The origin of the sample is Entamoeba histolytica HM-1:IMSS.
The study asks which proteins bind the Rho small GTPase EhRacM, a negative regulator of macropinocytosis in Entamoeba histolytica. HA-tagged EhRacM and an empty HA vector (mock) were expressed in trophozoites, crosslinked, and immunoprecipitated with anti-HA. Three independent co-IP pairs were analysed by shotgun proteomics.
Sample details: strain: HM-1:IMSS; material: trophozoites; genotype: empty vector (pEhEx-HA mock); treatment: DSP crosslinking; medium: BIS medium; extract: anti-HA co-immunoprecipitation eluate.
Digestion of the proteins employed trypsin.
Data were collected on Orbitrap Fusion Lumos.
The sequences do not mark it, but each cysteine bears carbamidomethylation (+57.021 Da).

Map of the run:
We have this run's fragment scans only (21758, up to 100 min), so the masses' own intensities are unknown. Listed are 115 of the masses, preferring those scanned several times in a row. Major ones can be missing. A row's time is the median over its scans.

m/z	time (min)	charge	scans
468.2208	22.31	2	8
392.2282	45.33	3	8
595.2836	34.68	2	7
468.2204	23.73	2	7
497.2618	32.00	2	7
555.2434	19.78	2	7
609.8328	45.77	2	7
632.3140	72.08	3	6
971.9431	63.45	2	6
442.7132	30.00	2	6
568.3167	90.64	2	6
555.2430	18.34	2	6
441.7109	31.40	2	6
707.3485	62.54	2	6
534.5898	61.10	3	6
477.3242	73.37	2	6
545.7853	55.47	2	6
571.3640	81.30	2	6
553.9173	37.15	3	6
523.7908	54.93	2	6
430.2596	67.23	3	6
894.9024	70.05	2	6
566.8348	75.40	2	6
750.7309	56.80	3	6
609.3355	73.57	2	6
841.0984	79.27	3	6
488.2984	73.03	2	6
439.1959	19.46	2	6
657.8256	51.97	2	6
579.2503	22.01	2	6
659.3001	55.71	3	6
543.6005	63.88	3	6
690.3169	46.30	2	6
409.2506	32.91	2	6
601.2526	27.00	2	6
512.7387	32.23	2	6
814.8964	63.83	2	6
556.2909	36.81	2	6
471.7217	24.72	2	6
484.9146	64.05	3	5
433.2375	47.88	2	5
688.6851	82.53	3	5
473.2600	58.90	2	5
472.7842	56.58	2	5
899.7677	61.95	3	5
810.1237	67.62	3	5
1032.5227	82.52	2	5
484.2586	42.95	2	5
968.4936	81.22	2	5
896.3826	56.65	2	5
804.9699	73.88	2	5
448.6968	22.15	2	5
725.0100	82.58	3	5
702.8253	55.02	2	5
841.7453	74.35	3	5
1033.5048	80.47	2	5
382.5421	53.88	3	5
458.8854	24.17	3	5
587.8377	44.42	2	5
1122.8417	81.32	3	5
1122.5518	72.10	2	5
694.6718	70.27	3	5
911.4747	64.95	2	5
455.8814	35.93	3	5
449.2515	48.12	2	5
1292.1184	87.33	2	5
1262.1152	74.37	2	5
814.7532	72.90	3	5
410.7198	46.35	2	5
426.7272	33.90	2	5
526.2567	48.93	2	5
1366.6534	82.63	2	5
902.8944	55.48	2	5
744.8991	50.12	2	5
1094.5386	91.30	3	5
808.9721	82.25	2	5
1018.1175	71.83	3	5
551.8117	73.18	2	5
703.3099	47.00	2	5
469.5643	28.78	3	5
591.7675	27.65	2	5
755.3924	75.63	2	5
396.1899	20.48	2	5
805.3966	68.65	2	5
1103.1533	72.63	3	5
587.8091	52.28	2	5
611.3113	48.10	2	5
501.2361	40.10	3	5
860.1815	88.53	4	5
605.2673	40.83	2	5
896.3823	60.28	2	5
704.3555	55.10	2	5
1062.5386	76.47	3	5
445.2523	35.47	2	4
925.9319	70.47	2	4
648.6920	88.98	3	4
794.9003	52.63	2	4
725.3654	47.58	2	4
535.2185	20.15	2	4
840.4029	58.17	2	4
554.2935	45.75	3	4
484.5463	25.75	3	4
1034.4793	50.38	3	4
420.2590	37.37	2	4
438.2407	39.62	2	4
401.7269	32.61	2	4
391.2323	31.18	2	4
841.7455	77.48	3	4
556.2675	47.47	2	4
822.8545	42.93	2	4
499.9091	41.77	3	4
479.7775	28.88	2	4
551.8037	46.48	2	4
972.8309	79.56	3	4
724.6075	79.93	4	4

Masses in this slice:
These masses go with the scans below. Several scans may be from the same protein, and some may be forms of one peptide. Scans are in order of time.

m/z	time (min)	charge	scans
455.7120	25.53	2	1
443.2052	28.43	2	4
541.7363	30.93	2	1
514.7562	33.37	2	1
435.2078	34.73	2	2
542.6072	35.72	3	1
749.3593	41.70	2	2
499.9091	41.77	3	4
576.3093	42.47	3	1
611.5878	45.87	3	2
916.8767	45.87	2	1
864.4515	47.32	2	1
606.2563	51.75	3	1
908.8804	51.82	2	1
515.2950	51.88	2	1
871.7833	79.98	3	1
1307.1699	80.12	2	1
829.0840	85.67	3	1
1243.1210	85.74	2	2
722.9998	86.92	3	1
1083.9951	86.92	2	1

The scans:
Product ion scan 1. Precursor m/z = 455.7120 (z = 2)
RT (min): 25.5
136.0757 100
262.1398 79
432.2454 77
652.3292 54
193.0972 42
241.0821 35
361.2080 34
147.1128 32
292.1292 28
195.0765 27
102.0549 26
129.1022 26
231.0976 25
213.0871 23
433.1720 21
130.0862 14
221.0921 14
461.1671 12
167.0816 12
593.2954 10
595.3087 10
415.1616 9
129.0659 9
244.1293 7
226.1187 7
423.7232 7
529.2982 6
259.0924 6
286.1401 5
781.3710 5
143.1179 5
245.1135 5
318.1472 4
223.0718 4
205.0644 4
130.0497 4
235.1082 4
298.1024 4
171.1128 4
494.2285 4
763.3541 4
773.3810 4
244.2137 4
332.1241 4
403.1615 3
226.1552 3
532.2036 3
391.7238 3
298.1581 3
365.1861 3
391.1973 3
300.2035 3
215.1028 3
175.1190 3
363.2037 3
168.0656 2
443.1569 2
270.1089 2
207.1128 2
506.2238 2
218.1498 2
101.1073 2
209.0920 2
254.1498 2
Sequence: EEGYAVDK
Certainty: 0.99
From: PPi-type phosphoenolpyruvate carboxykinase 2 (PEPCK2, C4M1E4) (or a close relative)
Marked peaks:
- 147.1128: y1+
- 262.1398: y2+
- 361.2080: y3+
- 432.2454: y4+
- 595.3087: y5+
- 298.1581: y5++
- 652.3292: y6+
- 781.3710: y7+
- 259.0924: b2+
- 129.1022: y1-H2O+
- 130.0862: y1-NH3+
- 244.1293: y2-H2O+
- 245.1135: y2-NH3+
- 241.0821: b2-H2O+
- 298.1024: b3-H2O+
- 461.1671: b4-H2O+
- 532.2036: b5-H2O+
- 102.0549: a1+
- 231.0976: a2+
- 143.1179: internal AV-CO
- 171.1128: internal AV
- 193.0972: internal GY-CO
- 207.1128: internal YA-CO
- 215.1028: internal VD
- 221.0921: internal GY
- 235.1082: internal YA
- 286.1401: internal AVD
- 292.1292: internal GYA
- 391.1973: internal GYAV
- 101.1073: imm(K)
- 136.0757: imm(Y)
Likely co-fragmented peptide: M(ox)GIVEM(ox)AK (2+, m/z 455.72): b2+ 205.0644, y2+ 218.1498, b3+ 318.1472, y3+ 365.1861, y4+ 494.2285, y5+ 593.2954

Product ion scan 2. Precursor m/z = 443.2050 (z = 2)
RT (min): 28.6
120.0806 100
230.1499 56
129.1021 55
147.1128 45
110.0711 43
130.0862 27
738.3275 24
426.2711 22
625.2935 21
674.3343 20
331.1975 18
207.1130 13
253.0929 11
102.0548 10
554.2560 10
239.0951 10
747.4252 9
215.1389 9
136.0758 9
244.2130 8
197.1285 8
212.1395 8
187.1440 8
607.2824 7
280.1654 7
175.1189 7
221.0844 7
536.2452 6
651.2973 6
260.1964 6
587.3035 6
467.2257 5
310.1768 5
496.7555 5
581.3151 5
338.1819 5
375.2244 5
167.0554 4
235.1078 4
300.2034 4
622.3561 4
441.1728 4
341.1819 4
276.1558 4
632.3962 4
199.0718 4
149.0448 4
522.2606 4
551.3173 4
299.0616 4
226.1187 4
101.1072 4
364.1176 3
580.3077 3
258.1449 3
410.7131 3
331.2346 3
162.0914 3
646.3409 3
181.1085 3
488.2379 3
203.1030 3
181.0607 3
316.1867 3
Sequence: FSEM(ox)VEK
Certainty: 0.99
From: PPi-type phosphoenolpyruvate carboxykinase 2 (PEPCK2, C4M1E4) (or a close relative)
Marked peaks:
- 147.1128: y1+
- 276.1558: y2+
- 375.2244: y3+
- 522.2606: y4+
- 651.2973: y5+
- 738.3275: y6+
- 235.1078: b2+
- 129.1021: y1-H2O+
- 130.0862: y1-NH3+
- 258.1449: y2-H2O+
- 587.3035: y5-CH4SO+
- 674.3343: y6-CH4SO+
- 207.1130: a2+
- 364.1176: internal SEM(ox)
- 101.1072: imm(K)
- 102.0548: imm(E)
- 120.0806: imm(F)
Likely co-fragmented peptide: HDTSLALK (2+, m/z 442.75): b2+ 253.0929, y2+ 260.1964, y3+ 331.2346, b4+ 441.1728, b5+ 554.2560, b6+ 625.2935, y6+ 632.3962, y7+ 747.4252

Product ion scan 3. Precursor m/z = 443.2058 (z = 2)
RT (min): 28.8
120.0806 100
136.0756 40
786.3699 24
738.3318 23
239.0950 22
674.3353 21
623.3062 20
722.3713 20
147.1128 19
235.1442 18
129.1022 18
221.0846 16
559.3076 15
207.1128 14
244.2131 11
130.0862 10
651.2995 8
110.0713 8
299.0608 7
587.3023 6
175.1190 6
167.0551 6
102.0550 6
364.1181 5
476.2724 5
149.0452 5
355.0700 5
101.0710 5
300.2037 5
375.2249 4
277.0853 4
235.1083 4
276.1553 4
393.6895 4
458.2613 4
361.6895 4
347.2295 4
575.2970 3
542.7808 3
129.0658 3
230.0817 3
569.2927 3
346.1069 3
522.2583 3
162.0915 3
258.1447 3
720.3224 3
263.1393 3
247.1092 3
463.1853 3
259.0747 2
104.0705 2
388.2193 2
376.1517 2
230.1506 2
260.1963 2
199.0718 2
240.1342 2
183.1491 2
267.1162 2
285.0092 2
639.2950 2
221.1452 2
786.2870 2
Same precursor as scan 2 and at about the same time. Recurring here: scan 2's b2+, y1+, y2+, y3+, y4+, y5+ and y6+.
Sequence: FSEM(ox)VEK
Certainty: 0.99
From: PPi-type phosphoenolpyruvate carboxykinase 2 (PEPCK2, C4M1E4) (or a close relative)
Marked peaks:
- 147.1128: y1+
- 276.1553: y2+
- 375.2249: y3+
- 522.2583: y4+
- 651.2995: y5+
- 738.3318: y6+
- 235.1083: b2+
- 129.1022: y1-H2O+
- 130.0862: y1-NH3+
- 258.1447: y2-H2O+
- 458.2613: y4-CH4SO+
- 587.3023: y5-CH4SO+
- 674.3353: y6-CH4SO+
- 720.3224: y6-H2O+
- 207.1128: a2+
- 346.1069: internal SEM(ox)-H2O
- 364.1181: internal SEM(ox)
- 376.1517: internal EM(ox)V
- 463.1853: internal SEM(ox)V
- 102.0550: imm(E)
- 120.0806: imm(F)
Likely co-fragmented peptide: VYM(ox)ESIK (2+, m/z 443.22): y2+ 260.1963, b2+ 263.1393, y3+ 347.2295, y4+ 476.2724, y5+ 623.3062, y6+ 786.3699

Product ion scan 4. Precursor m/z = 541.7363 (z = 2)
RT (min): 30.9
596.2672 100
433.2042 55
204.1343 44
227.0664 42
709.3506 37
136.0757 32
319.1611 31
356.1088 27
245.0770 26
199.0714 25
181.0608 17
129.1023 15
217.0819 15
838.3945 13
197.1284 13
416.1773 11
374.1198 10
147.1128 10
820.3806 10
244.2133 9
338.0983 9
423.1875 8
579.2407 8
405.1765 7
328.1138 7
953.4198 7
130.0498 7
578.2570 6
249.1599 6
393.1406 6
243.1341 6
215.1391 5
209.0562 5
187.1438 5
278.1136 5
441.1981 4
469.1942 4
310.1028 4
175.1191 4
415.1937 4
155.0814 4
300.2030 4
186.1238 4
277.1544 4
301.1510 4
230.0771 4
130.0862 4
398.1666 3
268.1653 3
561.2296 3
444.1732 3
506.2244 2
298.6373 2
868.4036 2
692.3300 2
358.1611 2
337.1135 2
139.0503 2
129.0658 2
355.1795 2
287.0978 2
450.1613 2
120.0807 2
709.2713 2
Sequence: EDELYNDGK
Certainty: 0.99
From: PPi-type phosphoenolpyruvate carboxykinase 2 (PEPCK2, C4M1E4) (or a close relative)
Marked peaks:
- 147.1128: y1+
- 204.1343: y2+
- 319.1611: y3+
- 433.2042: y4+
- 596.2672: y5+
- 298.6373: y5++
- 709.3506: y6+
- 355.1795: y6++
- 838.3945: y7+
- 953.4198: y8+
- 245.0770: b2+
- 374.1198: b3+
- 129.1023: y1-H2O+
- 130.0862: y1-NH3+
- 186.1238: y2-H2O+
- 301.1510: y3-H2O+
- 415.1937: y4-H2O+
- 416.1773: y4-NH3+
- 578.2570: y5-H2O+
- 579.2407: y5-NH3+
- 692.3300: y6-NH3+
- 820.3806: y7-H2O+
- 227.0664: b2-H2O+
- 356.1088: b3-H2O+
- 469.1942: b4-H2O+
- 217.0819: a2+
- 215.1391: internal EL-CO
- 230.0771: internal ND
- 243.1341: internal EL
- 249.1599: internal LY-CO
- 277.1544: internal LY
- 278.1136: internal YN
- 287.0978: internal NDG
- 358.1611: internal DEL
- 393.1406: internal YND
- 450.1613: internal YNDG
- 506.2244: internal LYND
- 136.0757: imm(Y)

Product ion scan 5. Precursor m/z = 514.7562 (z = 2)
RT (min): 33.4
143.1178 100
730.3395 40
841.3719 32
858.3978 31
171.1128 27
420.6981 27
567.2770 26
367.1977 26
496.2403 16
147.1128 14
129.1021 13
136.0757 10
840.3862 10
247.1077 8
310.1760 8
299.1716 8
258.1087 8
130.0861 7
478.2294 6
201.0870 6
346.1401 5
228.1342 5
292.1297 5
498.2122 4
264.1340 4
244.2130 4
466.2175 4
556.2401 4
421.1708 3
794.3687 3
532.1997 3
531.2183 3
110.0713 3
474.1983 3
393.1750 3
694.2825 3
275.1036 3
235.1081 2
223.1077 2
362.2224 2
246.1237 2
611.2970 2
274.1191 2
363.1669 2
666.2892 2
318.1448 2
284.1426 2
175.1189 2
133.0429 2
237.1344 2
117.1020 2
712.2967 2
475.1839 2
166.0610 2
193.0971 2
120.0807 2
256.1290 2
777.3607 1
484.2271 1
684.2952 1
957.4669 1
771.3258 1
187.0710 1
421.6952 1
Sequence: AVQYAEGYK
Certainty: 0.99
From: PPi-type phosphoenolpyruvate carboxykinase 2 (PEPCK2, C4M1E4) (or a close relative)
Marked peaks:
- 147.1128: y1+
- 310.1760: y2+
- 367.1977: y3+
- 496.2403: y4+
- 567.2770: y5+
- 284.1426: y5++
- 730.3395: y6+
- 858.3978: y7+
- 957.4669: y8+
- 171.1128: b2+
- 299.1716: b3+
- 129.1021: y1-H2O+
- 130.0861: y1-NH3+
- 478.2294: y4-H2O+
- 840.3862: y7-H2O+
- 841.3719: y7-NH3+
- 420.6981: y7-H2O++
- 143.1178: a2+
- 187.0710: internal EG
- 201.0870: internal AE
- 228.1342: internal VQ
- 235.1081: internal YA
- 258.1087: internal AEG
- 264.1340: internal QY-CO
- 292.1297: internal QY
- 363.1669: internal QYA
- 421.1708: internal YAEG
- 136.0757: imm(Y)

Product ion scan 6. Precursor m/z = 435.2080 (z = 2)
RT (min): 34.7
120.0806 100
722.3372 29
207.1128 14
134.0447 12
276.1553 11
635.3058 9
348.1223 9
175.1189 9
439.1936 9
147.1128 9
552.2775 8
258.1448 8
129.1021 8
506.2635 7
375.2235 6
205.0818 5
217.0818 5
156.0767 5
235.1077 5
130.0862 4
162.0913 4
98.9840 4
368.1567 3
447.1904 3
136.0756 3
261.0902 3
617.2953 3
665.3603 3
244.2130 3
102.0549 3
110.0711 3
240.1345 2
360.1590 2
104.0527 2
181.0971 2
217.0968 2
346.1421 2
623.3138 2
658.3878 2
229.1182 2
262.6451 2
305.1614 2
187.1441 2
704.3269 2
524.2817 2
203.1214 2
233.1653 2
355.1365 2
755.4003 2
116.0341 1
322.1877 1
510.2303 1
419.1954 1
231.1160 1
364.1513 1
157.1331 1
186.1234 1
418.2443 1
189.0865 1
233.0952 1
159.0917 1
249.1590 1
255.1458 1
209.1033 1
Compared with scan 2, this peptide measures about 15.99 Da lighter. Shared peaks include that scan's b2+, y1+, y2+ and y3+. Moved by the same mass: that scan's y4+ to 506.2635, y5+ to 635.3058, y6+ to 722.3372.
Sequence: FSEMVEK
Certainty: 0.99
From: PPi-type phosphoenolpyruvate carboxykinase 2 (PEPCK2, C4M1E4) (or a close relative)
Marked peaks:
- 147.1128: y1+
- 276.1553: y2+
- 375.2235: y3+
- 506.2635: y4+
- 635.3058: y5+
- 722.3372: y6+
- 235.1077: b2+
- 364.1513: b3+
- 129.1021: y1-H2O+
- 130.0862: y1-NH3+
- 258.1448: y2-H2O+
- 617.2953: y5-H2O+
- 704.3269: y6-H2O+
- 217.0968: b2-H2O+
- 346.1421: b3-H2O+
- 207.1128: a2+
- 189.0865: internal SE-CO
- 203.1214: internal MV-CO
- 217.0818: internal SE
- 229.1182: internal VE
- 231.1160: internal MV
- 233.0952: internal EM-CO
- 261.0902: internal EM
- 348.1223: internal SEM
- 360.1590: internal EMV
- 447.1904: internal SEMV
- 102.0549: imm(E)
- 104.0527: imm(M)
- 120.0806: imm(F)

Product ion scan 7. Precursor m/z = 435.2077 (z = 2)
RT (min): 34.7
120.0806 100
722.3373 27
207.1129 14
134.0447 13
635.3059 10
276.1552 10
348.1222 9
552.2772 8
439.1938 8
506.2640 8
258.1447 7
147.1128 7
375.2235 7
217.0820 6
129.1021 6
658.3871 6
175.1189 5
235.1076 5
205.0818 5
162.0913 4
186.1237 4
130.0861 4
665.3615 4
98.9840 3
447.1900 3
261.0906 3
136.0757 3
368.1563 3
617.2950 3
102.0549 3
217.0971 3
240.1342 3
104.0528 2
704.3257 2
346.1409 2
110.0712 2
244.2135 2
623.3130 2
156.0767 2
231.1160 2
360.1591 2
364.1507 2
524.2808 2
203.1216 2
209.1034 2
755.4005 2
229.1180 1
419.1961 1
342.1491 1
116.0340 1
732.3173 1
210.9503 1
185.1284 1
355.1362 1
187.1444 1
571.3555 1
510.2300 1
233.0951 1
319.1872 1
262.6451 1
Same precursor as scan 6 and at about the same time. The peaks in common include that scan's b2+, b3+, y1+, y2+, y3+, y4+, y5+ and y6+.
Sequence: FSEMVEK
Certainty: 0.99
From: PPi-type phosphoenolpyruvate carboxykinase 2 (PEPCK2, C4M1E4) (or a close relative)
Marked peaks:
- 147.1128: y1+
- 276.1552: y2+
- 375.2235: y3+
- 506.2640: y4+
- 635.3059: y5+
- 722.3373: y6+
- 235.1076: b2+
- 364.1507: b3+
- 129.1021: y1-H2O+
- 130.0861: y1-NH3+
- 258.1447: y2-H2O+
- 617.2950: y5-H2O+
- 704.3257: y6-H2O+
- 217.0971: b2-H2O+
- 346.1409: b3-H2O+
- 207.1129: a2+
- 203.1216: internal MV-CO
- 217.0820: internal SE
- 229.1180: internal VE
- 231.1160: internal MV
- 233.0951: internal EM-CO
- 261.0906: internal EM
- 342.1491: internal EMV-H2O
- 348.1222: internal SEM
- 360.1591: internal EMV
- 447.1900: internal SEMV
- 102.0549: imm(E)
- 104.0528: imm(M)
- 120.0806: imm(F)

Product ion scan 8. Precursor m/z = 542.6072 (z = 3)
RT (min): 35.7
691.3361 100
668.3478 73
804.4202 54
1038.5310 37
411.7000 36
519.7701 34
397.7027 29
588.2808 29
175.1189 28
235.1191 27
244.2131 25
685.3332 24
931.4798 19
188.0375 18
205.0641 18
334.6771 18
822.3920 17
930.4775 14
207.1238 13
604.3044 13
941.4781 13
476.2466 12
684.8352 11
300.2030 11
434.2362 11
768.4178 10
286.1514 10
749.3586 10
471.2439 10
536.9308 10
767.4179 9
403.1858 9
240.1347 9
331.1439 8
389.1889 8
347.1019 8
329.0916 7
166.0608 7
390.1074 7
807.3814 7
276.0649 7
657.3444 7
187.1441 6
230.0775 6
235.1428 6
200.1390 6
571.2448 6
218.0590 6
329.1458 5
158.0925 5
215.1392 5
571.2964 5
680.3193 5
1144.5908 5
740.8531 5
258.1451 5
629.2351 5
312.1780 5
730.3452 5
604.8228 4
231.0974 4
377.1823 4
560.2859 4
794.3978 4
Sequence: KECGLPHISQATER
Certainty: 0.99
From: PPi-type phosphoenolpyruvate carboxykinase 2 (PEPCK2, C4M1E4) (or a close relative)
Marked peaks:
- 175.1189: y1+
- 476.2466: y4+
- 604.3044: y5+
- 691.3361: y6+
- 804.4202: y7+
- 941.4781: y8+
- 471.2439: y8++
- 1038.5310: y9+
- 519.7701: y9++
- 604.8228: y11++
- 684.8352: y12++
- 749.3586: y13++
- 258.1451: b2+
- 588.2808: b5+
- 685.3332: b6+
- 822.3920: b7+
- 411.7000: b7++
- 158.0925: y1-NH3+
- 286.1514: y2-H2O+
- 240.1347: b2-H2O+
- 403.1858: b7-NH3++
- 560.2859: a5+
- 794.3978: a7+
- 536.9308: parent-NH3+++
- 207.1238: internal PH-CO
- 218.0590: internal CG
- 231.0974: internal TE
- 235.1191: internal PH
- 329.0916: internal ECG-H2O
- 331.1439: internal CGL
- 347.1019: internal ECG
Likely co-fragmented peptide: GM(ox)CDGGVYVPHSATR (3+, m/z 541.57): b2+ 205.0641, y4+ 434.2362, y5+ 571.2964, y6+ 668.3478, y7+ 767.4179, y8+ 930.4775

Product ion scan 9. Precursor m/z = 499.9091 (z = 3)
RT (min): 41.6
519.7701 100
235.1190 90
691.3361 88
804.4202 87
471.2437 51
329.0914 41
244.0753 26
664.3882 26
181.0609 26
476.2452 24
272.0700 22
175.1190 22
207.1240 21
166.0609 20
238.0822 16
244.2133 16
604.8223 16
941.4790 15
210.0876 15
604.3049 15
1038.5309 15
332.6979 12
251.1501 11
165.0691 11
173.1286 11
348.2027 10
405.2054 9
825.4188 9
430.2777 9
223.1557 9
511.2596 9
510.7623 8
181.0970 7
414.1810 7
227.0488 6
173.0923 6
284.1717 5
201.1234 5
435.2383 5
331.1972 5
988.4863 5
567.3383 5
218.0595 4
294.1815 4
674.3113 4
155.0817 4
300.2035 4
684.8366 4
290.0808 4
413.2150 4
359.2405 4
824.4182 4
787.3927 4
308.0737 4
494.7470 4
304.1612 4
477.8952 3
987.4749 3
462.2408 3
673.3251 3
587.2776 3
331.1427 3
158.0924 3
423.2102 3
Compared with scan 8, the neutral mass is about 128.09 Da lighter. The peaks in common include that scan's y6+, y7+, y8+, y8++, y9+, y9++, y11++ and y12++.
Sequence: ECGLPHISQATER
Certainty: 0.99
From: PPi-type phosphoenolpyruvate carboxykinase 2 (PEPCK2, C4M1E4) (or a close relative)
Marked peaks:
- 175.1190: y1+
- 304.1612: y2+
- 405.2054: y3+
- 476.2452: y4+
- 604.3049: y5+
- 691.3361: y6+
- 804.4202: y7+
- 941.4790: y8+
- 471.2437: y8++
- 1038.5309: y9+
- 519.7701: y9++
- 604.8223: y11++
- 684.8366: y12++
- 290.0808: b2+
- 158.0924: y1-NH3+
- 587.2776: y5-NH3+
- 673.3251: y6-H2O+
- 674.3113: y6-NH3+
- 787.3927: y7-NH3+
- 462.2408: y8-H2O++
- 510.7623: y9-H2O++
- 511.2596: y9-NH3++
- 272.0700: b2-H2O+
- 329.0914: b3-H2O+
- 155.0817: internal AT-H2O
- 173.0923: internal AT
- 173.1286: internal IS-CO
- 201.1234: internal IS
- 207.1240: internal PH-CO
- 218.0595: internal CG
- 223.1557: internal HI-CO
- 235.1190: internal PH
- 251.1501: internal HI
- 331.1427: internal CGL
- 348.2027: internal LPH

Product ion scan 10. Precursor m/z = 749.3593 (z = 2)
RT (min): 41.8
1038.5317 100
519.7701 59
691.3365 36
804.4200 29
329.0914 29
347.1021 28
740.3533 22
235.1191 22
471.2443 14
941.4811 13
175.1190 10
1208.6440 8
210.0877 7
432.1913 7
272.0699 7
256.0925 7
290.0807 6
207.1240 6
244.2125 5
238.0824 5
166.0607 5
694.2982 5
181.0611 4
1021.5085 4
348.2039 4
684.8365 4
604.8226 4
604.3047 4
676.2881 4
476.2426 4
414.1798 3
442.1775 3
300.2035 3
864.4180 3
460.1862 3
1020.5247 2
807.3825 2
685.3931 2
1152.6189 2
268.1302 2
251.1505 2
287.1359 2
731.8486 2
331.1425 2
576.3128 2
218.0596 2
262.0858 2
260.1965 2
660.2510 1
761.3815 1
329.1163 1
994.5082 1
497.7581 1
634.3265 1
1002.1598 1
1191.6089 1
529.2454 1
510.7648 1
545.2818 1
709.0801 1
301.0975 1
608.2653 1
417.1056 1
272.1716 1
The same neutral mass as scan 9, at another charge and at about the same time. Recurring here: scan 9's y6+, y7+, y8+, y8++, y9+, y9++, y11++ and y12++.
Sequence: ECGLPHISQATER
Certainty: 0.99
From: PPi-type phosphoenolpyruvate carboxykinase 2 (PEPCK2, C4M1E4) (or a close relative)
Marked peaks:
- 175.1190: y1+
- 476.2426: y4+
- 604.3047: y5+
- 691.3365: y6+
- 804.4200: y7+
- 941.4811: y8+
- 471.2443: y8++
- 1038.5317: y9+
- 519.7701: y9++
- 576.3128: y10++
- 1208.6440: y11+
- 604.8226: y11++
- 684.8365: y12++
- 290.0807: b2+
- 347.1021: b3+
- 460.1862: b4+
- 694.2982: b6+
- 807.3825: b7+
- 287.1359: y2-NH3+
- 1020.5247: y9-H2O+
- 1021.5085: y9-NH3+
- 510.7648: y9-H2O++
- 1191.6089: y11-NH3+
- 272.0699: b2-H2O+
- 329.0914: b3-H2O+
- 442.1775: b4-H2O+
- 676.2881: b6-H2O+
- 262.0858: a2+
- 432.1913: a4+
- 740.3533: parent-H2O++
- 207.1240: internal PH-CO
- 218.0596: internal CG
- 235.1191: internal PH
- 251.1505: internal HI
- 331.1425: internal CGL
- 348.2039: internal LPH
- 634.3265: internal PHISQA

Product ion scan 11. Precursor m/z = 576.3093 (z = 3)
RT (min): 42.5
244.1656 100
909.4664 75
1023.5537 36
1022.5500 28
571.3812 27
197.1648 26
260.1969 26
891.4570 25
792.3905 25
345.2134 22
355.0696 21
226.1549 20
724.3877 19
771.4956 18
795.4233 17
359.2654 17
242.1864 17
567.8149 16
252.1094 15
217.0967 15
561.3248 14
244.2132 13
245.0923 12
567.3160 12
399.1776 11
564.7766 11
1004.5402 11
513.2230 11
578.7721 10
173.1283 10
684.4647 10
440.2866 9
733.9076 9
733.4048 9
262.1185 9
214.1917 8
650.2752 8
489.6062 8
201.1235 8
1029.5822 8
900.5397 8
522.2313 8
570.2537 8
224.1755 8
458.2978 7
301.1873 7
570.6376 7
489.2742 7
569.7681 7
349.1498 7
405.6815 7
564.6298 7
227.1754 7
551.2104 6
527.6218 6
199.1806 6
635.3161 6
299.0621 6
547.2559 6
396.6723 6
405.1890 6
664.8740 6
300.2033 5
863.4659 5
Sequence: FNHNGKEESILLTPK
Certainty: 0.99
From: PPi-type phosphoenolpyruvate carboxykinase 2 (PEPCK2, C4M1E4) (or a close relative)
Marked peaks:
- 244.1656: y2+
- 345.2134: y3+
- 458.2978: y4+
- 571.3812: y5+
- 684.4647: y6+
- 771.4956: y7+
- 900.5397: y8+
- 1029.5822: y9+
- 664.8740: y12++
- 733.4048: y13++
- 489.2742: y13+++
- 262.1185: b2+
- 399.1776: b3+
- 513.2230: b4+
- 522.2313: b9++
- 578.7721: b10++
- 635.3161: b11++
- 226.1549: y2-H2O+
- 440.2866: y4-H2O+
- 245.0923: b2-NH3+
- 405.1890: b7-H2O++
- 405.6815: b7-NH3++
- 569.7681: b10-H2O++
- 570.2537: b10-NH3++
- 570.6376: parent-NH3+++
- 489.6062: y13+++ isotope
- 733.9076: y13++ isotope
Likely co-fragmented peptide: KINAYSDVLK (2+, m/z 575.83): b2+ 242.1864, y2+ 260.1969, y3+ 359.2654, y5+ 561.3248, y6+ 724.3877, b7+ 792.3905, y7+ 795.4233, b8+ 891.4570, y8+ 909.4664, b9+ 1004.5402, y9+ 1022.5500

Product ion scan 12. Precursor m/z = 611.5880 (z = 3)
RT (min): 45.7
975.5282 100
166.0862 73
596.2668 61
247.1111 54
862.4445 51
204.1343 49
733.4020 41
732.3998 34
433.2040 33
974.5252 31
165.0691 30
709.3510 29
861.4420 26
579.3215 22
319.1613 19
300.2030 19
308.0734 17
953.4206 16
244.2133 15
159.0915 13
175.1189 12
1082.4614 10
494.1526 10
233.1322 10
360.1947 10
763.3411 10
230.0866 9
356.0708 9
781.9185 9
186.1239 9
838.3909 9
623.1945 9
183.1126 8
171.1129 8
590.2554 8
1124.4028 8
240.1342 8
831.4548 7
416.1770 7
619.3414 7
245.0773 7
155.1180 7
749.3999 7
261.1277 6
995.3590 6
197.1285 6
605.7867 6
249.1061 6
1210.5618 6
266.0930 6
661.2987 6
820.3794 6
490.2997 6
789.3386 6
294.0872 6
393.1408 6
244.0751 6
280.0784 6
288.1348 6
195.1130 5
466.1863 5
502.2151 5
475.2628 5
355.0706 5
Relative to scan 4, the neutral mass is about 750.28 Da heavier. The peaks in common include that scan's y2+, y3+, y4+, y5+, y6+, y7+ and y8+. Shifted by that mass: scan 4's b2+ to 995.3590 (b7+ here), b3+ to 1124.4028 (b8+ here).
Sequence: M(ox)CWEKEDELYNDGK
Certainty: 0.99
From: PPi-type phosphoenolpyruvate carboxykinase 2 (PEPCK2, C4M1E4) (or a close relative)
Marked peaks:
- 204.1343: y2+
- 319.1613: y3+
- 433.2040: y4+
- 596.2668: y5+
- 709.3510: y6+
- 838.3909: y7+
- 953.4206: y8+
- 1082.4614: y9+
- 1210.5618: y10+
- 605.7867: y10++
- 763.3411: y12++
- 308.0734: b2+
- 494.1526: b3+
- 623.1945: b4+
- 995.3590: b7+
- 1124.4028: b8+
- 186.1239: y2-H2O+
- 416.1770: y4-NH3+
- 820.3794: y7-H2O+
- 661.2987: y11-H2O++
- 244.0751: b2-CH4SO+
- 280.0784: a2+
- 590.2554: parent-CH4SO+++
- 393.1408: internal YND
- 502.2151: internal EKED
- 159.0915: imm(W)
Likely co-fragmented peptide: VM(ox)IEGSINSVR (2+, m/z 610.82): y1+ 175.1189, b2+ 247.1111, b3+ 360.1947, y4+ 475.2628, y7+ 732.3998, y8+ 861.4420, y9+ 974.5252

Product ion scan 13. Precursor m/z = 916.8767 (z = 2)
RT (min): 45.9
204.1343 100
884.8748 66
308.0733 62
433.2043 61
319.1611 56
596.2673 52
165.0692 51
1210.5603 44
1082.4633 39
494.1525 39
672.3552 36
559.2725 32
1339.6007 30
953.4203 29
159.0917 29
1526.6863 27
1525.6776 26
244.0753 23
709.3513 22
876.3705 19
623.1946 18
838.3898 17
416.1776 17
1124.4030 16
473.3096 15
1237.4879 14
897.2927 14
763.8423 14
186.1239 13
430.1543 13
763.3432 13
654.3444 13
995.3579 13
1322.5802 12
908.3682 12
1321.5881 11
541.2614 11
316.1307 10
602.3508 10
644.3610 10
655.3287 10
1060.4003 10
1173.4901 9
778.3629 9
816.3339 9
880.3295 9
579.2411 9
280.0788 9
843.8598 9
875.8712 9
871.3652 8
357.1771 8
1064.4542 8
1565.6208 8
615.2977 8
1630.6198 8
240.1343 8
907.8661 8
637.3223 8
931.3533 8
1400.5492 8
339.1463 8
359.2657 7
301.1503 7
The same neutral mass as scan 12, at another charge and at about the same time. Recurring here: scan 12's y4+, y5+, y6+, y7+, y8+, y9+, y10+ and y12++.
Sequence: M(ox)CWEKEDELYNDGK
Certainty: 0.99
From: PPi-type phosphoenolpyruvate carboxykinase 2 (PEPCK2, C4M1E4) (or a close relative)
Marked peaks:
- 204.1343: y2+
- 319.1611: y3+
- 433.2043: y4+
- 596.2673: y5+
- 709.3513: y6+
- 838.3898: y7+
- 953.4203: y8+
- 1082.4633: y9+
- 1210.5603: y10+
- 1339.6007: y11+
- 1525.6776: y12+
- 763.3432: y12++
- 308.0733: b2+
- 494.1525: b3+
- 623.1946: b4+
- 880.3295: b6+
- 995.3579: b7+
- 1124.4030: b8+
- 1237.4879: b9+
- 1400.5492: b10+
- 186.1239: y2-H2O+
- 301.1503: y3-H2O+
- 416.1776: y4-NH3+
- 579.2411: y5-NH3+
- 1064.4542: y9-H2O+
- 1321.5881: y11-H2O+
- 1322.5802: y11-NH3+
- 244.0753: b2-CH4SO+
- 430.1543: b3-CH4SO+
- 816.3339: b6-CH4SO+
- 1060.4003: b8-CH4SO+
- 1173.4901: b9-CH4SO+
- 1565.6208: b12-CH4SO+
- 280.0788: a2+
- 884.8748: parent-CH4SO++
- 907.8661: parent-H2O++
- 908.3682: parent-NH3++
- 316.1307: internal WE
- 159.0917: imm(W)
- 763.8423: y12++ isotope
- 1526.6863: y12+ isotope

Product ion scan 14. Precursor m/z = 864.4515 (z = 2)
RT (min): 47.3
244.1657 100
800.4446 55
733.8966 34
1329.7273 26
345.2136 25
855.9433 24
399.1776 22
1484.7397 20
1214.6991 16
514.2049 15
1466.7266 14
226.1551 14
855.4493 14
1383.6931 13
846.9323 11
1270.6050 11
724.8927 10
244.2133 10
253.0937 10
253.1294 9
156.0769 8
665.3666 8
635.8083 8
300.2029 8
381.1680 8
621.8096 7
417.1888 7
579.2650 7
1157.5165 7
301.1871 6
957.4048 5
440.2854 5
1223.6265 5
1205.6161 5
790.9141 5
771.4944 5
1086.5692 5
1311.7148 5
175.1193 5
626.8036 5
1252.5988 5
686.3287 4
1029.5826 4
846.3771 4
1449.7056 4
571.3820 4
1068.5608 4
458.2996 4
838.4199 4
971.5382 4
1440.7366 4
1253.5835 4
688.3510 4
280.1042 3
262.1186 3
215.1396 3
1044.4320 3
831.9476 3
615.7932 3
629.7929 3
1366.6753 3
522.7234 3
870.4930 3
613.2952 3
Against scan 11, the neutral mass is about 0.98 Da heavier. Recurring here: that scan's b2+, b3+, y2+, y3+, y4+, y5+, y7+ and y9+. Shifted by that mass, divided by the ion's charge: that scan's b4+ to 514.2049, b9++ to 522.7234, b10++ to 579.2650, b11++ to 635.8083, y12++ to 665.3666.
Sequence: FNHN(deam)GKEESILLTPK
Certainty: 0.99
From: PPi-type phosphoenolpyruvate carboxykinase 2 (PEPCK2, C4M1E4) (or a close relative)
Marked peaks:
- 244.1657: y2+
- 345.2136: y3+
- 458.2996: y4+
- 571.3820: y5+
- 771.4944: y7+
- 1029.5826: y9+
- 1214.6991: y11+
- 1329.7273: y12+
- 665.3666: y12++
- 733.8966: y13++
- 790.9141: y14++
- 262.1186: b2+
- 399.1776: b3+
- 514.2049: b4+
- 957.4048: b8+
- 1044.4320: b9+
- 522.7234: b9++
- 1157.5165: b10+
- 579.2650: b10++
- 1270.6050: b11+
- 635.8083: b11++
- 1383.6931: b12+
- 1484.7397: b13+
- 226.1551: y2-H2O+
- 440.2854: y4-H2O+
- 1311.7148: y12-H2O+
- 724.8927: y13-H2O++
- 381.1680: b3-H2O+
- 1252.5988: b11-H2O+
- 1253.5835: b11-NH3+
- 626.8036: b11-H2O++
- 1366.6753: b12-NH3+
- 1466.7266: b13-H2O+
- 855.4493: parent-H2O++
- 855.9433: parent-NH3++
- 215.1396: internal LT
- 253.0937: internal HN(deam)

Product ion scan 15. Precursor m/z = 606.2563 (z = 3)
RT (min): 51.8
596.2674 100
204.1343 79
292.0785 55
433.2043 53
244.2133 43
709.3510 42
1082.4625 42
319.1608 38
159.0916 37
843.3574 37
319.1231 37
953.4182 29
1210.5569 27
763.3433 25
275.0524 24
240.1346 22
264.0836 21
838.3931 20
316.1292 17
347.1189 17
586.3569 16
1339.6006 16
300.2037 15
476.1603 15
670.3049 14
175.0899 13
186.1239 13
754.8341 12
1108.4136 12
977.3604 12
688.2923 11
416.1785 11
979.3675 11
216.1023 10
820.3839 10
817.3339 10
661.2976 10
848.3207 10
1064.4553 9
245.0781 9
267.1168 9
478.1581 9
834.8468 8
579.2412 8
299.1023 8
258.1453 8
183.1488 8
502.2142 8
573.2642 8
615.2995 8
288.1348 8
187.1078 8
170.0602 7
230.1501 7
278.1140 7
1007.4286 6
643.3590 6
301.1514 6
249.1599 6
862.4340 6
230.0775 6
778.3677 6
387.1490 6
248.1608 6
Relative to scan 13, the neutral mass is about 15.99 Da lighter. Shared peaks include that scan's y5+, y6+, y7+, y8+, y9+, y10+, y11+ and y12++. Shifted by that mass: scan 13's b2+ to 292.0785, b3+ to 478.1581, b7+ to 979.3675, b8+ to 1108.4136.
Sequence: MCWEKEDELYNDGK
Certainty: 0.99
From: PPi-type phosphoenolpyruvate carboxykinase 2 (PEPCK2, C4M1E4) (or a close relative)
Marked peaks:
- 204.1343: y2+
- 319.1608: y3+
- 433.2043: y4+
- 596.2674: y5+
- 709.3510: y6+
- 838.3931: y7+
- 953.4182: y8+
- 1082.4625: y9+
- 1210.5569: y10+
- 1339.6006: y11+
- 670.3049: y11++
- 763.3433: y12++
- 843.3574: y13++
- 292.0785: b2+
- 478.1581: b3+
- 979.3675: b7+
- 1108.4136: b8+
- 186.1239: y2-H2O+
- 187.1078: y2-NH3+
- 301.1514: y3-H2O+
- 416.1785: y4-NH3+
- 579.2412: y5-NH3+
- 820.3839: y7-H2O+
- 1064.4553: y9-H2O+
- 661.2976: y11-H2O++
- 754.8341: y12-NH3++
- 834.8468: y13-NH3++
- 264.0836: a2+
- 230.0775: internal ND
- 230.1501: internal EK-CO
- 240.1346: internal EK-H2O
- 245.0781: internal ED
- 258.1453: internal EK
- 278.1140: internal YN
- 288.1348: internal WE-CO
- 316.1292: internal WE
- 319.1231: internal CW-CO
- 347.1189: internal CW
- 476.1603: internal CWE
- 502.2142: internal EKED
- 573.2642: internal WEKE
- 159.0916: imm(W)

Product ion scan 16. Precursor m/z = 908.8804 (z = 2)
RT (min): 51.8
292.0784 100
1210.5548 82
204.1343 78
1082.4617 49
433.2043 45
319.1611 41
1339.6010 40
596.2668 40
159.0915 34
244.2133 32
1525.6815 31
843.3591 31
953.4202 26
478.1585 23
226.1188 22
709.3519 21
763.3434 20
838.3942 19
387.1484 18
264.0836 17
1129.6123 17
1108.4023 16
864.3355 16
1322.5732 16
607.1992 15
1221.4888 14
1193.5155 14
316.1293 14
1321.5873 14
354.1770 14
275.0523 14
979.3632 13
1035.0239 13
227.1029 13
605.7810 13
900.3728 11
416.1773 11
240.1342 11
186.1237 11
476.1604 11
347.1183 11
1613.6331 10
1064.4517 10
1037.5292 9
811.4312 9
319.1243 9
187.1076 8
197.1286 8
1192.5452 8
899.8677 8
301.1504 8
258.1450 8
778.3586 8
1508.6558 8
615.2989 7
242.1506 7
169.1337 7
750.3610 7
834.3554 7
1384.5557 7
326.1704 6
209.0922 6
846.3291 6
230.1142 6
The same neutral mass as scan 15, at another charge and at about the same time. The peaks in common include scan 15's y6+, y7+, y8+, y9+, y10+, y11+, y12++ and y13++.
Sequence: MCWEKEDELYNDGK
Certainty: 0.99
From: PPi-type phosphoenolpyruvate carboxykinase 2 (PEPCK2, C4M1E4) (or a close relative)
Marked peaks:
- 204.1343: y2+
- 319.1611: y3+
- 433.2043: y4+
- 596.2668: y5+
- 709.3519: y6+
- 838.3942: y7+
- 953.4202: y8+
- 1082.4617: y9+
- 1210.5548: y10+
- 605.7810: y10++
- 1339.6010: y11+
- 1525.6815: y12+
- 763.3434: y12++
- 843.3591: y13++
- 292.0784: b2+
- 478.1585: b3+
- 607.1992: b4+
- 864.3355: b6+
- 979.3632: b7+
- 1108.4023: b8+
- 1221.4888: b9+
- 1384.5557: b10+
- 1613.6331: b12+
- 186.1237: y2-H2O+
- 187.1076: y2-NH3+
- 301.1504: y3-H2O+
- 416.1773: y4-NH3+
- 1064.4517: y9-H2O+
- 1192.5452: y10-H2O+
- 1321.5873: y11-H2O+
- 1322.5732: y11-NH3+
- 1508.6558: y12-NH3+
- 834.3554: y13-H2O++
- 846.3291: b6-H2O+
- 264.0836: a2+
- 899.8677: parent-H2O++
- 900.3728: parent-NH3++
- 240.1342: internal EK-H2O
- 258.1450: internal EK
- 316.1293: internal WE
- 319.1243: internal CW-CO
- 347.1183: internal CW
- 476.1604: internal CWE
- 159.0915: imm(W)

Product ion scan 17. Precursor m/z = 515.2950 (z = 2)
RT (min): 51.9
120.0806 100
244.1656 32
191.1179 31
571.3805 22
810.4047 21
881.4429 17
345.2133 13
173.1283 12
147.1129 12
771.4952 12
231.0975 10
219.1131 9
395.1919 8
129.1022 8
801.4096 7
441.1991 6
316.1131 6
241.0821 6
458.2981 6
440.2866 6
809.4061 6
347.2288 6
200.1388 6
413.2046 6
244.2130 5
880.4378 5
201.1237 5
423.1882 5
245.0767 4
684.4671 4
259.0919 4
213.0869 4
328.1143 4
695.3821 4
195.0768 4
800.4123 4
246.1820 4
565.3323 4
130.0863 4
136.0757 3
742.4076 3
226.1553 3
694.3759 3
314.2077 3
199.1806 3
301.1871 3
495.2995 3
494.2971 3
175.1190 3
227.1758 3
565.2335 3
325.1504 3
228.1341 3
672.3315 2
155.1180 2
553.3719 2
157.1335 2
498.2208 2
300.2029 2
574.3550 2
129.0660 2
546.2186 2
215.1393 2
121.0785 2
Relative to scan 11, this peptide measures about 697.33 Da lighter. The peaks in common include scan 11's y2+, y3+, y4+, y5+, y6+ and y7+.
Sequence: EESILLTPK
Certainty: 0.99
From: PPi-type phosphoenolpyruvate carboxykinase 2 (PEPCK2, C4M1E4) (or a close relative)
Marked peaks:
- 147.1129: y1+
- 244.1656: y2+
- 345.2133: y3+
- 458.2981: y4+
- 571.3805: y5+
- 684.4671: y6+
- 771.4952: y7+
- 259.0919: b2+
- 129.1022: y1-H2O+
- 130.0863: y1-NH3+
- 226.1553: y2-H2O+
- 440.2866: y4-H2O+
- 553.3719: y5-H2O+
- 241.0821: b2-H2O+
- 328.1143: b3-H2O+
- 441.1991: b4-H2O+
- 231.0975: a2+
- 314.2077: internal SIL

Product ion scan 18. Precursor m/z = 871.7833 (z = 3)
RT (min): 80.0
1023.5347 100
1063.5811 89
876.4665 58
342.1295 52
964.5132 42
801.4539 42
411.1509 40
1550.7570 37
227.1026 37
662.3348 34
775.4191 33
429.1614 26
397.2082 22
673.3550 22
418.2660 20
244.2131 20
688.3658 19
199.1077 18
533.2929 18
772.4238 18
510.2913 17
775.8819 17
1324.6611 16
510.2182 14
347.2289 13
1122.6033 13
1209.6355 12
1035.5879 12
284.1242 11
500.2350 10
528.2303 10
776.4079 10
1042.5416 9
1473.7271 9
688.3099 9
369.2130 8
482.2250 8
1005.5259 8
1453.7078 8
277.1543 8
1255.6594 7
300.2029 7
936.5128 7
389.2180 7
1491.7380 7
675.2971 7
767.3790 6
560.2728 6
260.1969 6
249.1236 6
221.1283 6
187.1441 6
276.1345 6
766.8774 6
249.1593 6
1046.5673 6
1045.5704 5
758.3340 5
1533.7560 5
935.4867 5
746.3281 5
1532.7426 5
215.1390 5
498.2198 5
Sequence: KYPEGIIYVPEDSVFTIEDASIK
Certainty: 0.99
From: PPi-type phosphoenolpyruvate carboxykinase 2 (PEPCK2, C4M1E4) (or a close relative)
Marked peaks:
- 260.1969: y2+
- 347.2289: y3+
- 418.2660: y4+
- 533.2929: y5+
- 662.3348: y6+
- 775.4191: y7+
- 876.4665: y8+
- 1023.5347: y9+
- 1122.6033: y10+
- 1209.6355: y11+
- 1324.6611: y12+
- 1453.7078: y13+
- 1550.7570: y14+
- 775.8819: y14++
- 389.2180: b3+
- 688.3658: b6+
- 801.4539: b7+
- 964.5132: b8+
- 1063.5811: b9+
- 1491.7380: b13+
- 1005.5259: y9-H2O+
- 1532.7426: y14-H2O+
- 766.8774: y14-H2O++
- 1045.5704: b9-H2O+
- 1473.7271: b13-H2O+
- 936.5128: a8+
- 1035.5879: a9+
- 187.1441: internal TI-CO
- 199.1077: internal PE-CO
- 215.1390: internal TI
- 221.1283: internal FT-CO
- 227.1026: internal PE
- 249.1236: internal FT
- 249.1593: internal IY-CO
- 277.1543: internal IY
- 284.1242: internal PEG
- 342.1295: internal PED
- 397.2082: internal PEGI
- 429.1614: internal PEDS
- 510.2913: internal PEGII
- 528.2303: internal PEDSV
- 673.3550: internal PEGIIY
- 675.2971: internal PEDSVF
- 767.3790: y14-H2O++ isotope
- 1046.5673: b9-H2O+ isotope
- 1533.7560: y14-H2O+ isotope

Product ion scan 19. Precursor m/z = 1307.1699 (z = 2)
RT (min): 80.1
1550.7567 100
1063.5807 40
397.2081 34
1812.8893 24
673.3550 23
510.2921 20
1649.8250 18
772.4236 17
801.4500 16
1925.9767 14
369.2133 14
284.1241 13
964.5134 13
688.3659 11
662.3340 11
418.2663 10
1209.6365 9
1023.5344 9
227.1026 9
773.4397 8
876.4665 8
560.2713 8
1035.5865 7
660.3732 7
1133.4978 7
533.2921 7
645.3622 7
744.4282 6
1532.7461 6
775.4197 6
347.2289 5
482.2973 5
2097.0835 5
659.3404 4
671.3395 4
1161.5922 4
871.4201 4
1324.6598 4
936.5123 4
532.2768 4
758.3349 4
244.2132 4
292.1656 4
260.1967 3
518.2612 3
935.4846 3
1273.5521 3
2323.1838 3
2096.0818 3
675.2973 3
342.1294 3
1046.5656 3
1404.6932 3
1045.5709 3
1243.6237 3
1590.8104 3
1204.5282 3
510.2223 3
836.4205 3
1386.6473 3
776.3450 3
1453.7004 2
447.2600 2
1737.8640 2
Same neutral mass as scan 18, at another charge and at about the same time. Shared peaks include scan 18's y6+, y7+, y8+, y9+, y11+, y12+, y13+ and y14+.
Sequence: KYPEGIIYVPEDSVFTIEDASIK
Certainty: 0.99
From: PPi-type phosphoenolpyruvate carboxykinase 2 (PEPCK2, C4M1E4) (or a close relative)
Marked peaks:
- 260.1967: y2+
- 347.2289: y3+
- 418.2663: y4+
- 533.2921: y5+
- 662.3340: y6+
- 775.4197: y7+
- 876.4665: y8+
- 1023.5344: y9+
- 1209.6365: y11+
- 1324.6598: y12+
- 1453.7004: y13+
- 1550.7567: y14+
- 1649.8250: y15+
- 1812.8893: y16+
- 1925.9767: y17+
- 2096.0818: y19+
- 1161.5922: y21++
- 292.1656: b2+
- 518.2612: b4+
- 688.3659: b6+
- 801.4500: b7+
- 964.5134: b8+
- 1063.5807: b9+
- 1404.6932: b12+
- 1590.8104: b14+
- 1737.8640: b15+
- 1532.7461: y14-H2O+
- 671.3395: b6-NH3+
- 1045.5709: b9-H2O+
- 660.3732: a6+
- 936.5123: a8+
- 1035.5865: a9+
- 227.1026: internal PE
- 284.1241: internal PEG
- 342.1294: internal PED
- 397.2081: internal PEGI
- 447.2600: internal GIIY
- 510.2921: internal PEGII
- 673.3550: internal PEGIIY
- 675.2973: internal PEDSVF
- 1046.5656: b9-H2O+ isotope
- 2097.0835: y19+ isotope

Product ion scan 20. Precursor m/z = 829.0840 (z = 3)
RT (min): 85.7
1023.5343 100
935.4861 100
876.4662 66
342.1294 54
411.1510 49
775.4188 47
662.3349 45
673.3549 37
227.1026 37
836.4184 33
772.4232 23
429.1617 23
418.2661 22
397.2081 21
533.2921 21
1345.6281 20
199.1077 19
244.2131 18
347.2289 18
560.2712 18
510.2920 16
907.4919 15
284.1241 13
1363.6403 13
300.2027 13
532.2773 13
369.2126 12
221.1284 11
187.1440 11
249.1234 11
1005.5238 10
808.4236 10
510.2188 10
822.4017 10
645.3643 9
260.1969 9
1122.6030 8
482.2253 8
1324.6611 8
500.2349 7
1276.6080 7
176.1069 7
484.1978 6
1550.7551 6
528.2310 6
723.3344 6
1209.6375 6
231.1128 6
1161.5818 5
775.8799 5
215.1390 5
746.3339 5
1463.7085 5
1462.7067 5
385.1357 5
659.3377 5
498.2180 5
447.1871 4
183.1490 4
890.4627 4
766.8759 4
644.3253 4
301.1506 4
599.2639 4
Against scan 19, this peptide measures about 128.10 Da lighter. Shared peaks include that scan's y5+, y6+, y7+, y8+, y9+, y11+, y12+ and y14+. Moved by the same mass: that scan's b6+ to 560.2712 (b5+ here), b7+ to 673.3549 (b6+ here), b8+ to 836.4184 (b7+ here), b9+ to 935.4861 (b8+ here), b12+ to 1276.6080 (b11+ here).
Sequence: YPEGIIYVPEDSVFTIEDASIK
Certainty: 0.99
From: PPi-type phosphoenolpyruvate carboxykinase 2 (PEPCK2, C4M1E4) (or a close relative)
Marked peaks:
- 260.1969: y2+
- 347.2289: y3+
- 418.2661: y4+
- 533.2921: y5+
- 662.3349: y6+
- 775.4188: y7+
- 876.4662: y8+
- 1023.5343: y9+
- 1122.6030: y10+
- 1209.6375: y11+
- 1324.6611: y12+
- 1550.7551: y14+
- 775.8799: y14++
- 447.1871: b4+
- 560.2712: b5+
- 673.3549: b6+
- 836.4184: b7+
- 935.4861: b8+
- 1161.5818: b10+
- 1276.6080: b11+
- 1363.6403: b12+
- 1462.7067: b13+
- 644.3253: y6-H2O+
- 1005.5238: y9-H2O+
- 766.8759: y14-H2O++
- 1345.6281: b12-H2O+
- 532.2773: a5+
- 645.3643: a6+
- 808.4236: a7+
- 907.4919: a8+
- 187.1440: internal TI-CO
- 199.1077: internal PE-CO
- 215.1390: internal TI
- 221.1284: internal FT-CO
- 227.1026: internal PE
- 231.1128: internal FT-H2O
- 249.1234: internal FT
- 284.1241: internal PEG
- 342.1294: internal PED
- 397.2081: internal PEGI
- 429.1617: internal PEDS
- 510.2920: internal PEGII
- 528.2310: internal PEDSV
- 1463.7085: b13+ isotope

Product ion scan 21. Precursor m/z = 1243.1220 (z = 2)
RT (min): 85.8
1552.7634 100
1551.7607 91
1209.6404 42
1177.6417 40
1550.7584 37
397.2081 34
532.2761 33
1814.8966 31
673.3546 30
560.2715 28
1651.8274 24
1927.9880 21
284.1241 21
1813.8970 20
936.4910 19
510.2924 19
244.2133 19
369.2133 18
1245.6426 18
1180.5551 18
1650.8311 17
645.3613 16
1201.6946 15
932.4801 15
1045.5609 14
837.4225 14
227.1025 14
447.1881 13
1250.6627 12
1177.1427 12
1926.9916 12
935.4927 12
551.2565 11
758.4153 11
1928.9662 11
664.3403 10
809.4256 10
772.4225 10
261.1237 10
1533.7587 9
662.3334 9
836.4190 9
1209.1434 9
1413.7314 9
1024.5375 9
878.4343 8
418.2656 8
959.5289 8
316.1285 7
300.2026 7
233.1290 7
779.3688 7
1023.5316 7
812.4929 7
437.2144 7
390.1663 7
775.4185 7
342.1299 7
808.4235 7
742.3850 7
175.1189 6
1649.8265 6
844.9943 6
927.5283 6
Same neutral mass as scan 20, in a different charge state and at about the same time. Recurring here: that scan's b7+, b8+, y4+, y6+, y7+, y9+, y11+ and y14+.
Sequence: YPEGIIYVPEDSVFTIEDASIK
Certainty: 0.99
From: PPi-type phosphoenolpyruvate carboxykinase 2 (PEPCK2, C4M1E4) (or a close relative)
Marked peaks:
- 418.2656: y4+
- 662.3334: y6+
- 775.4185: y7+
- 1023.5316: y9+
- 1209.6404: y11+
- 1550.7584: y14+
- 1649.8265: y15+
- 261.1237: b2+
- 390.1663: b3+
- 447.1881: b4+
- 560.2715: b5+
- 673.3546: b6+
- 836.4190: b7+
- 935.4927: b8+
- 233.1290: a2+
- 532.2761: a5+
- 645.3613: a6+
- 808.4235: a7+
- 284.1241: internal PEG
- 342.1299: internal PED
- 397.2081: internal PEGI
- 510.2924: internal PEGII
- 1024.5375: y9+ isotope

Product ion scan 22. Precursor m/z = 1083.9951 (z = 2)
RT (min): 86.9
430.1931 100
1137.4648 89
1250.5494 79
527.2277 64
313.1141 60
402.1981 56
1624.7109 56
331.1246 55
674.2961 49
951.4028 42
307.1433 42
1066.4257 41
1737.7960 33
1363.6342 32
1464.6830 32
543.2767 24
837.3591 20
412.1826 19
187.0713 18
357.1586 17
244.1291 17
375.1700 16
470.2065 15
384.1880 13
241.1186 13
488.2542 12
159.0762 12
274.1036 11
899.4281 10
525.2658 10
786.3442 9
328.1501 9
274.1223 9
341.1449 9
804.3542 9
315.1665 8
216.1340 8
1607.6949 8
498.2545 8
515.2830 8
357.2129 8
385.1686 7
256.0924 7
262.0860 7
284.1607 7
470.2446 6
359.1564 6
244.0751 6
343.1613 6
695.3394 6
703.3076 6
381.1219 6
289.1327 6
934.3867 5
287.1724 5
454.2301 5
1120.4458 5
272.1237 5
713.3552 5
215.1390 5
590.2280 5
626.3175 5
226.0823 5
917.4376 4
Sequence: DASGVICTIIADNYFGYCK
Certainty: 0.99
From: PPi-type phosphoenolpyruvate carboxykinase 2 (PEPCK2, C4M1E4) (or a close relative)
Marked peaks:
- 307.1433: y2+
- 470.2065: y3+
- 527.2277: y4+
- 674.2961: y5+
- 837.3591: y6+
- 951.4028: y7+
- 1066.4257: y8+
- 1137.4648: y9+
- 1250.5494: y10+
- 1363.6342: y11+
- 1464.6830: y12+
- 1624.7109: y13+
- 1737.7960: y14+
- 187.0713: b2+
- 274.1036: b3+
- 331.1246: b4+
- 430.1931: b5+
- 543.2767: b6+
- 703.3076: b7+
- 804.3542: b8+
- 917.4376: b9+
- 289.1327: y2-H2O+
- 1120.4458: y9-NH3+
- 1607.6949: y13-NH3+
- 256.0924: b3-H2O+
- 313.1141: b4-H2O+
- 412.1826: b5-H2O+
- 525.2658: b6-H2O+
- 786.3442: b8-H2O+
- 899.4281: b9-H2O+
- 159.0762: a2+
- 402.1981: a5+
- 515.2830: a6+
- 215.1390: internal TI
- 244.0751: internal CT-H2O
- 244.1291: internal SGV
- 262.0860: internal CT
- 274.1223: internal IC
- 315.1665: internal ASGV
- 357.1586: internal ICT-H2O
- 357.2129: internal SGVI
- 375.1700: internal ICT
- 381.1219: internal GYC
- 488.2542: internal ICTI

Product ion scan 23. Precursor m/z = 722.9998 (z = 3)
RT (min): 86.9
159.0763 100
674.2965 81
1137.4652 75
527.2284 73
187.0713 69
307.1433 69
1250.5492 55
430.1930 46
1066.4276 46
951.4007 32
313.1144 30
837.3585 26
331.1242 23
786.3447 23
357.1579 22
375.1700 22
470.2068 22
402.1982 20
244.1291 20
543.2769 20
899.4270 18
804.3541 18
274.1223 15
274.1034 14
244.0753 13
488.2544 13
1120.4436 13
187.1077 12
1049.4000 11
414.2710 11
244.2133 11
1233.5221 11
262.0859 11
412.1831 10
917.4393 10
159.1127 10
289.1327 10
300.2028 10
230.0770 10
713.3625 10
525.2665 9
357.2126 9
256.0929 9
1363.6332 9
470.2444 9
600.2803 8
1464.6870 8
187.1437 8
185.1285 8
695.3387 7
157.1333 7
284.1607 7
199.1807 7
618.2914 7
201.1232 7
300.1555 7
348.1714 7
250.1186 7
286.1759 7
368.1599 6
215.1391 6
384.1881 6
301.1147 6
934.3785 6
Same neutral mass as scan 22, in a different charge state and at about the same time. The peaks in common include that scan's y5+, y6+, y7+, y8+, y9+, y10+, y11+ and y12+.
Sequence: DASGVICTIIADNYFGYCK
Certainty: 0.99
From: PPi-type phosphoenolpyruvate carboxykinase 2 (PEPCK2, C4M1E4) (or a close relative)
Marked peaks:
- 307.1433: y2+
- 470.2068: y3+
- 527.2284: y4+
- 674.2965: y5+
- 837.3585: y6+
- 951.4007: y7+
- 1066.4276: y8+
- 1137.4652: y9+
- 1250.5492: y10+
- 1363.6332: y11+
- 1464.6870: y12+
- 187.0713: b2+
- 274.1034: b3+
- 331.1242: b4+
- 430.1930: b5+
- 543.2769: b6+
- 804.3541: b8+
- 917.4393: b9+
- 289.1327: y2-H2O+
- 934.3785: y7-NH3+
- 1049.4000: y8-NH3+
- 1120.4436: y9-NH3+
- 1233.5221: y10-NH3+
- 256.0929: b3-H2O+
- 313.1144: b4-H2O+
- 412.1831: b5-H2O+
- 525.2665: b6-H2O+
- 786.3447: b8-H2O+
- 899.4270: b9-H2O+
- 159.0763: a2+
- 402.1982: a5+
- 157.1333: internal IA-CO
- 185.1285: internal IA
- 187.1437: internal TI-CO
- 215.1391: internal TI
- 230.0770: internal DN
- 244.0753: internal CT-H2O
- 244.1291: internal SGV
- 262.0859: internal CT
- 274.1223: internal IC
- 300.1555: internal IAD
- 301.1147: internal ADN
- 357.1579: internal ICT-H2O
- 357.2126: internal SGVI
- 368.1599: internal YFG
- 375.1700: internal ICT
- 488.2544: internal ICTI

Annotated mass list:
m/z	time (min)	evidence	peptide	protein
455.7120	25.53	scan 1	EEGYAVDK	PEPCK2 (or a close relative)
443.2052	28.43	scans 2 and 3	FSEM(ox)VEK	PEPCK2 (or a close relative)
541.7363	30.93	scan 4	EDELYNDGK	PEPCK2 (or a close relative)
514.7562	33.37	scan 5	AVQYAEGYK	PEPCK2 (or a close relative)
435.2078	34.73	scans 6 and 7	FSEMVEK	PEPCK2 (or a close relative)
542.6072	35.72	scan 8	KECGLPHISQATER	PEPCK2 (or a close relative)
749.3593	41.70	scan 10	ECGLPHISQATER	PEPCK2 (or a close relative)
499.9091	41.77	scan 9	ECGLPHISQATER	PEPCK2 (or a close relative)
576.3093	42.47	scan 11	FNHNGKEESILLTPK	PEPCK2 (or a close relative)
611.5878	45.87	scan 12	M(ox)CWEKEDELYNDGK	PEPCK2 (or a close relative)
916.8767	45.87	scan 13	M(ox)CWEKEDELYNDGK	PEPCK2 (or a close relative)
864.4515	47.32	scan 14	FNHN(deam)GKEESILLTPK	PEPCK2 (or a close relative)
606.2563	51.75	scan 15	MCWEKEDELYNDGK	PEPCK2 (or a close relative)
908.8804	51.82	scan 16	MCWEKEDELYNDGK	PEPCK2 (or a close relative)
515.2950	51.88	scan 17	EESILLTPK	PEPCK2 (or a close relative)
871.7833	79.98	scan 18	KYPEGIIYVPEDSVFTIEDASIK	PEPCK2 (or a close relative)
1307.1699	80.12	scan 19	KYPEGIIYVPEDSVFTIEDASIK	PEPCK2 (or a close relative)
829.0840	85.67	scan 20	YPEGIIYVPEDSVFTIEDASIK	PEPCK2 (or a close relative)
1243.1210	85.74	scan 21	YPEGIIYVPEDSVFTIEDASIK	PEPCK2 (or a close relative)
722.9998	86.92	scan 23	DASGVICTIIADNYFGYCK	PEPCK2 (or a close relative)
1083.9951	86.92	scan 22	DASGVICTIIADNYFGYCK	PEPCK2 (or a close relative)

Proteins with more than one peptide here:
- Scans 1, 2, 3, 4, 5, 6, 7, 8, 9, 10, 11, 12, 13, 14, 15, 16, 17, 18, 19, 20, 21, 22 and 23: 12 peptides of PPi-type phosphoenolpyruvate carboxykinase 2 (PEPCK2, C4M1E4). These scans cover residues 278-291, 297-310, 318-336, 375-390 and 399-444 of its 1153 residues. Each could also come from a close relative.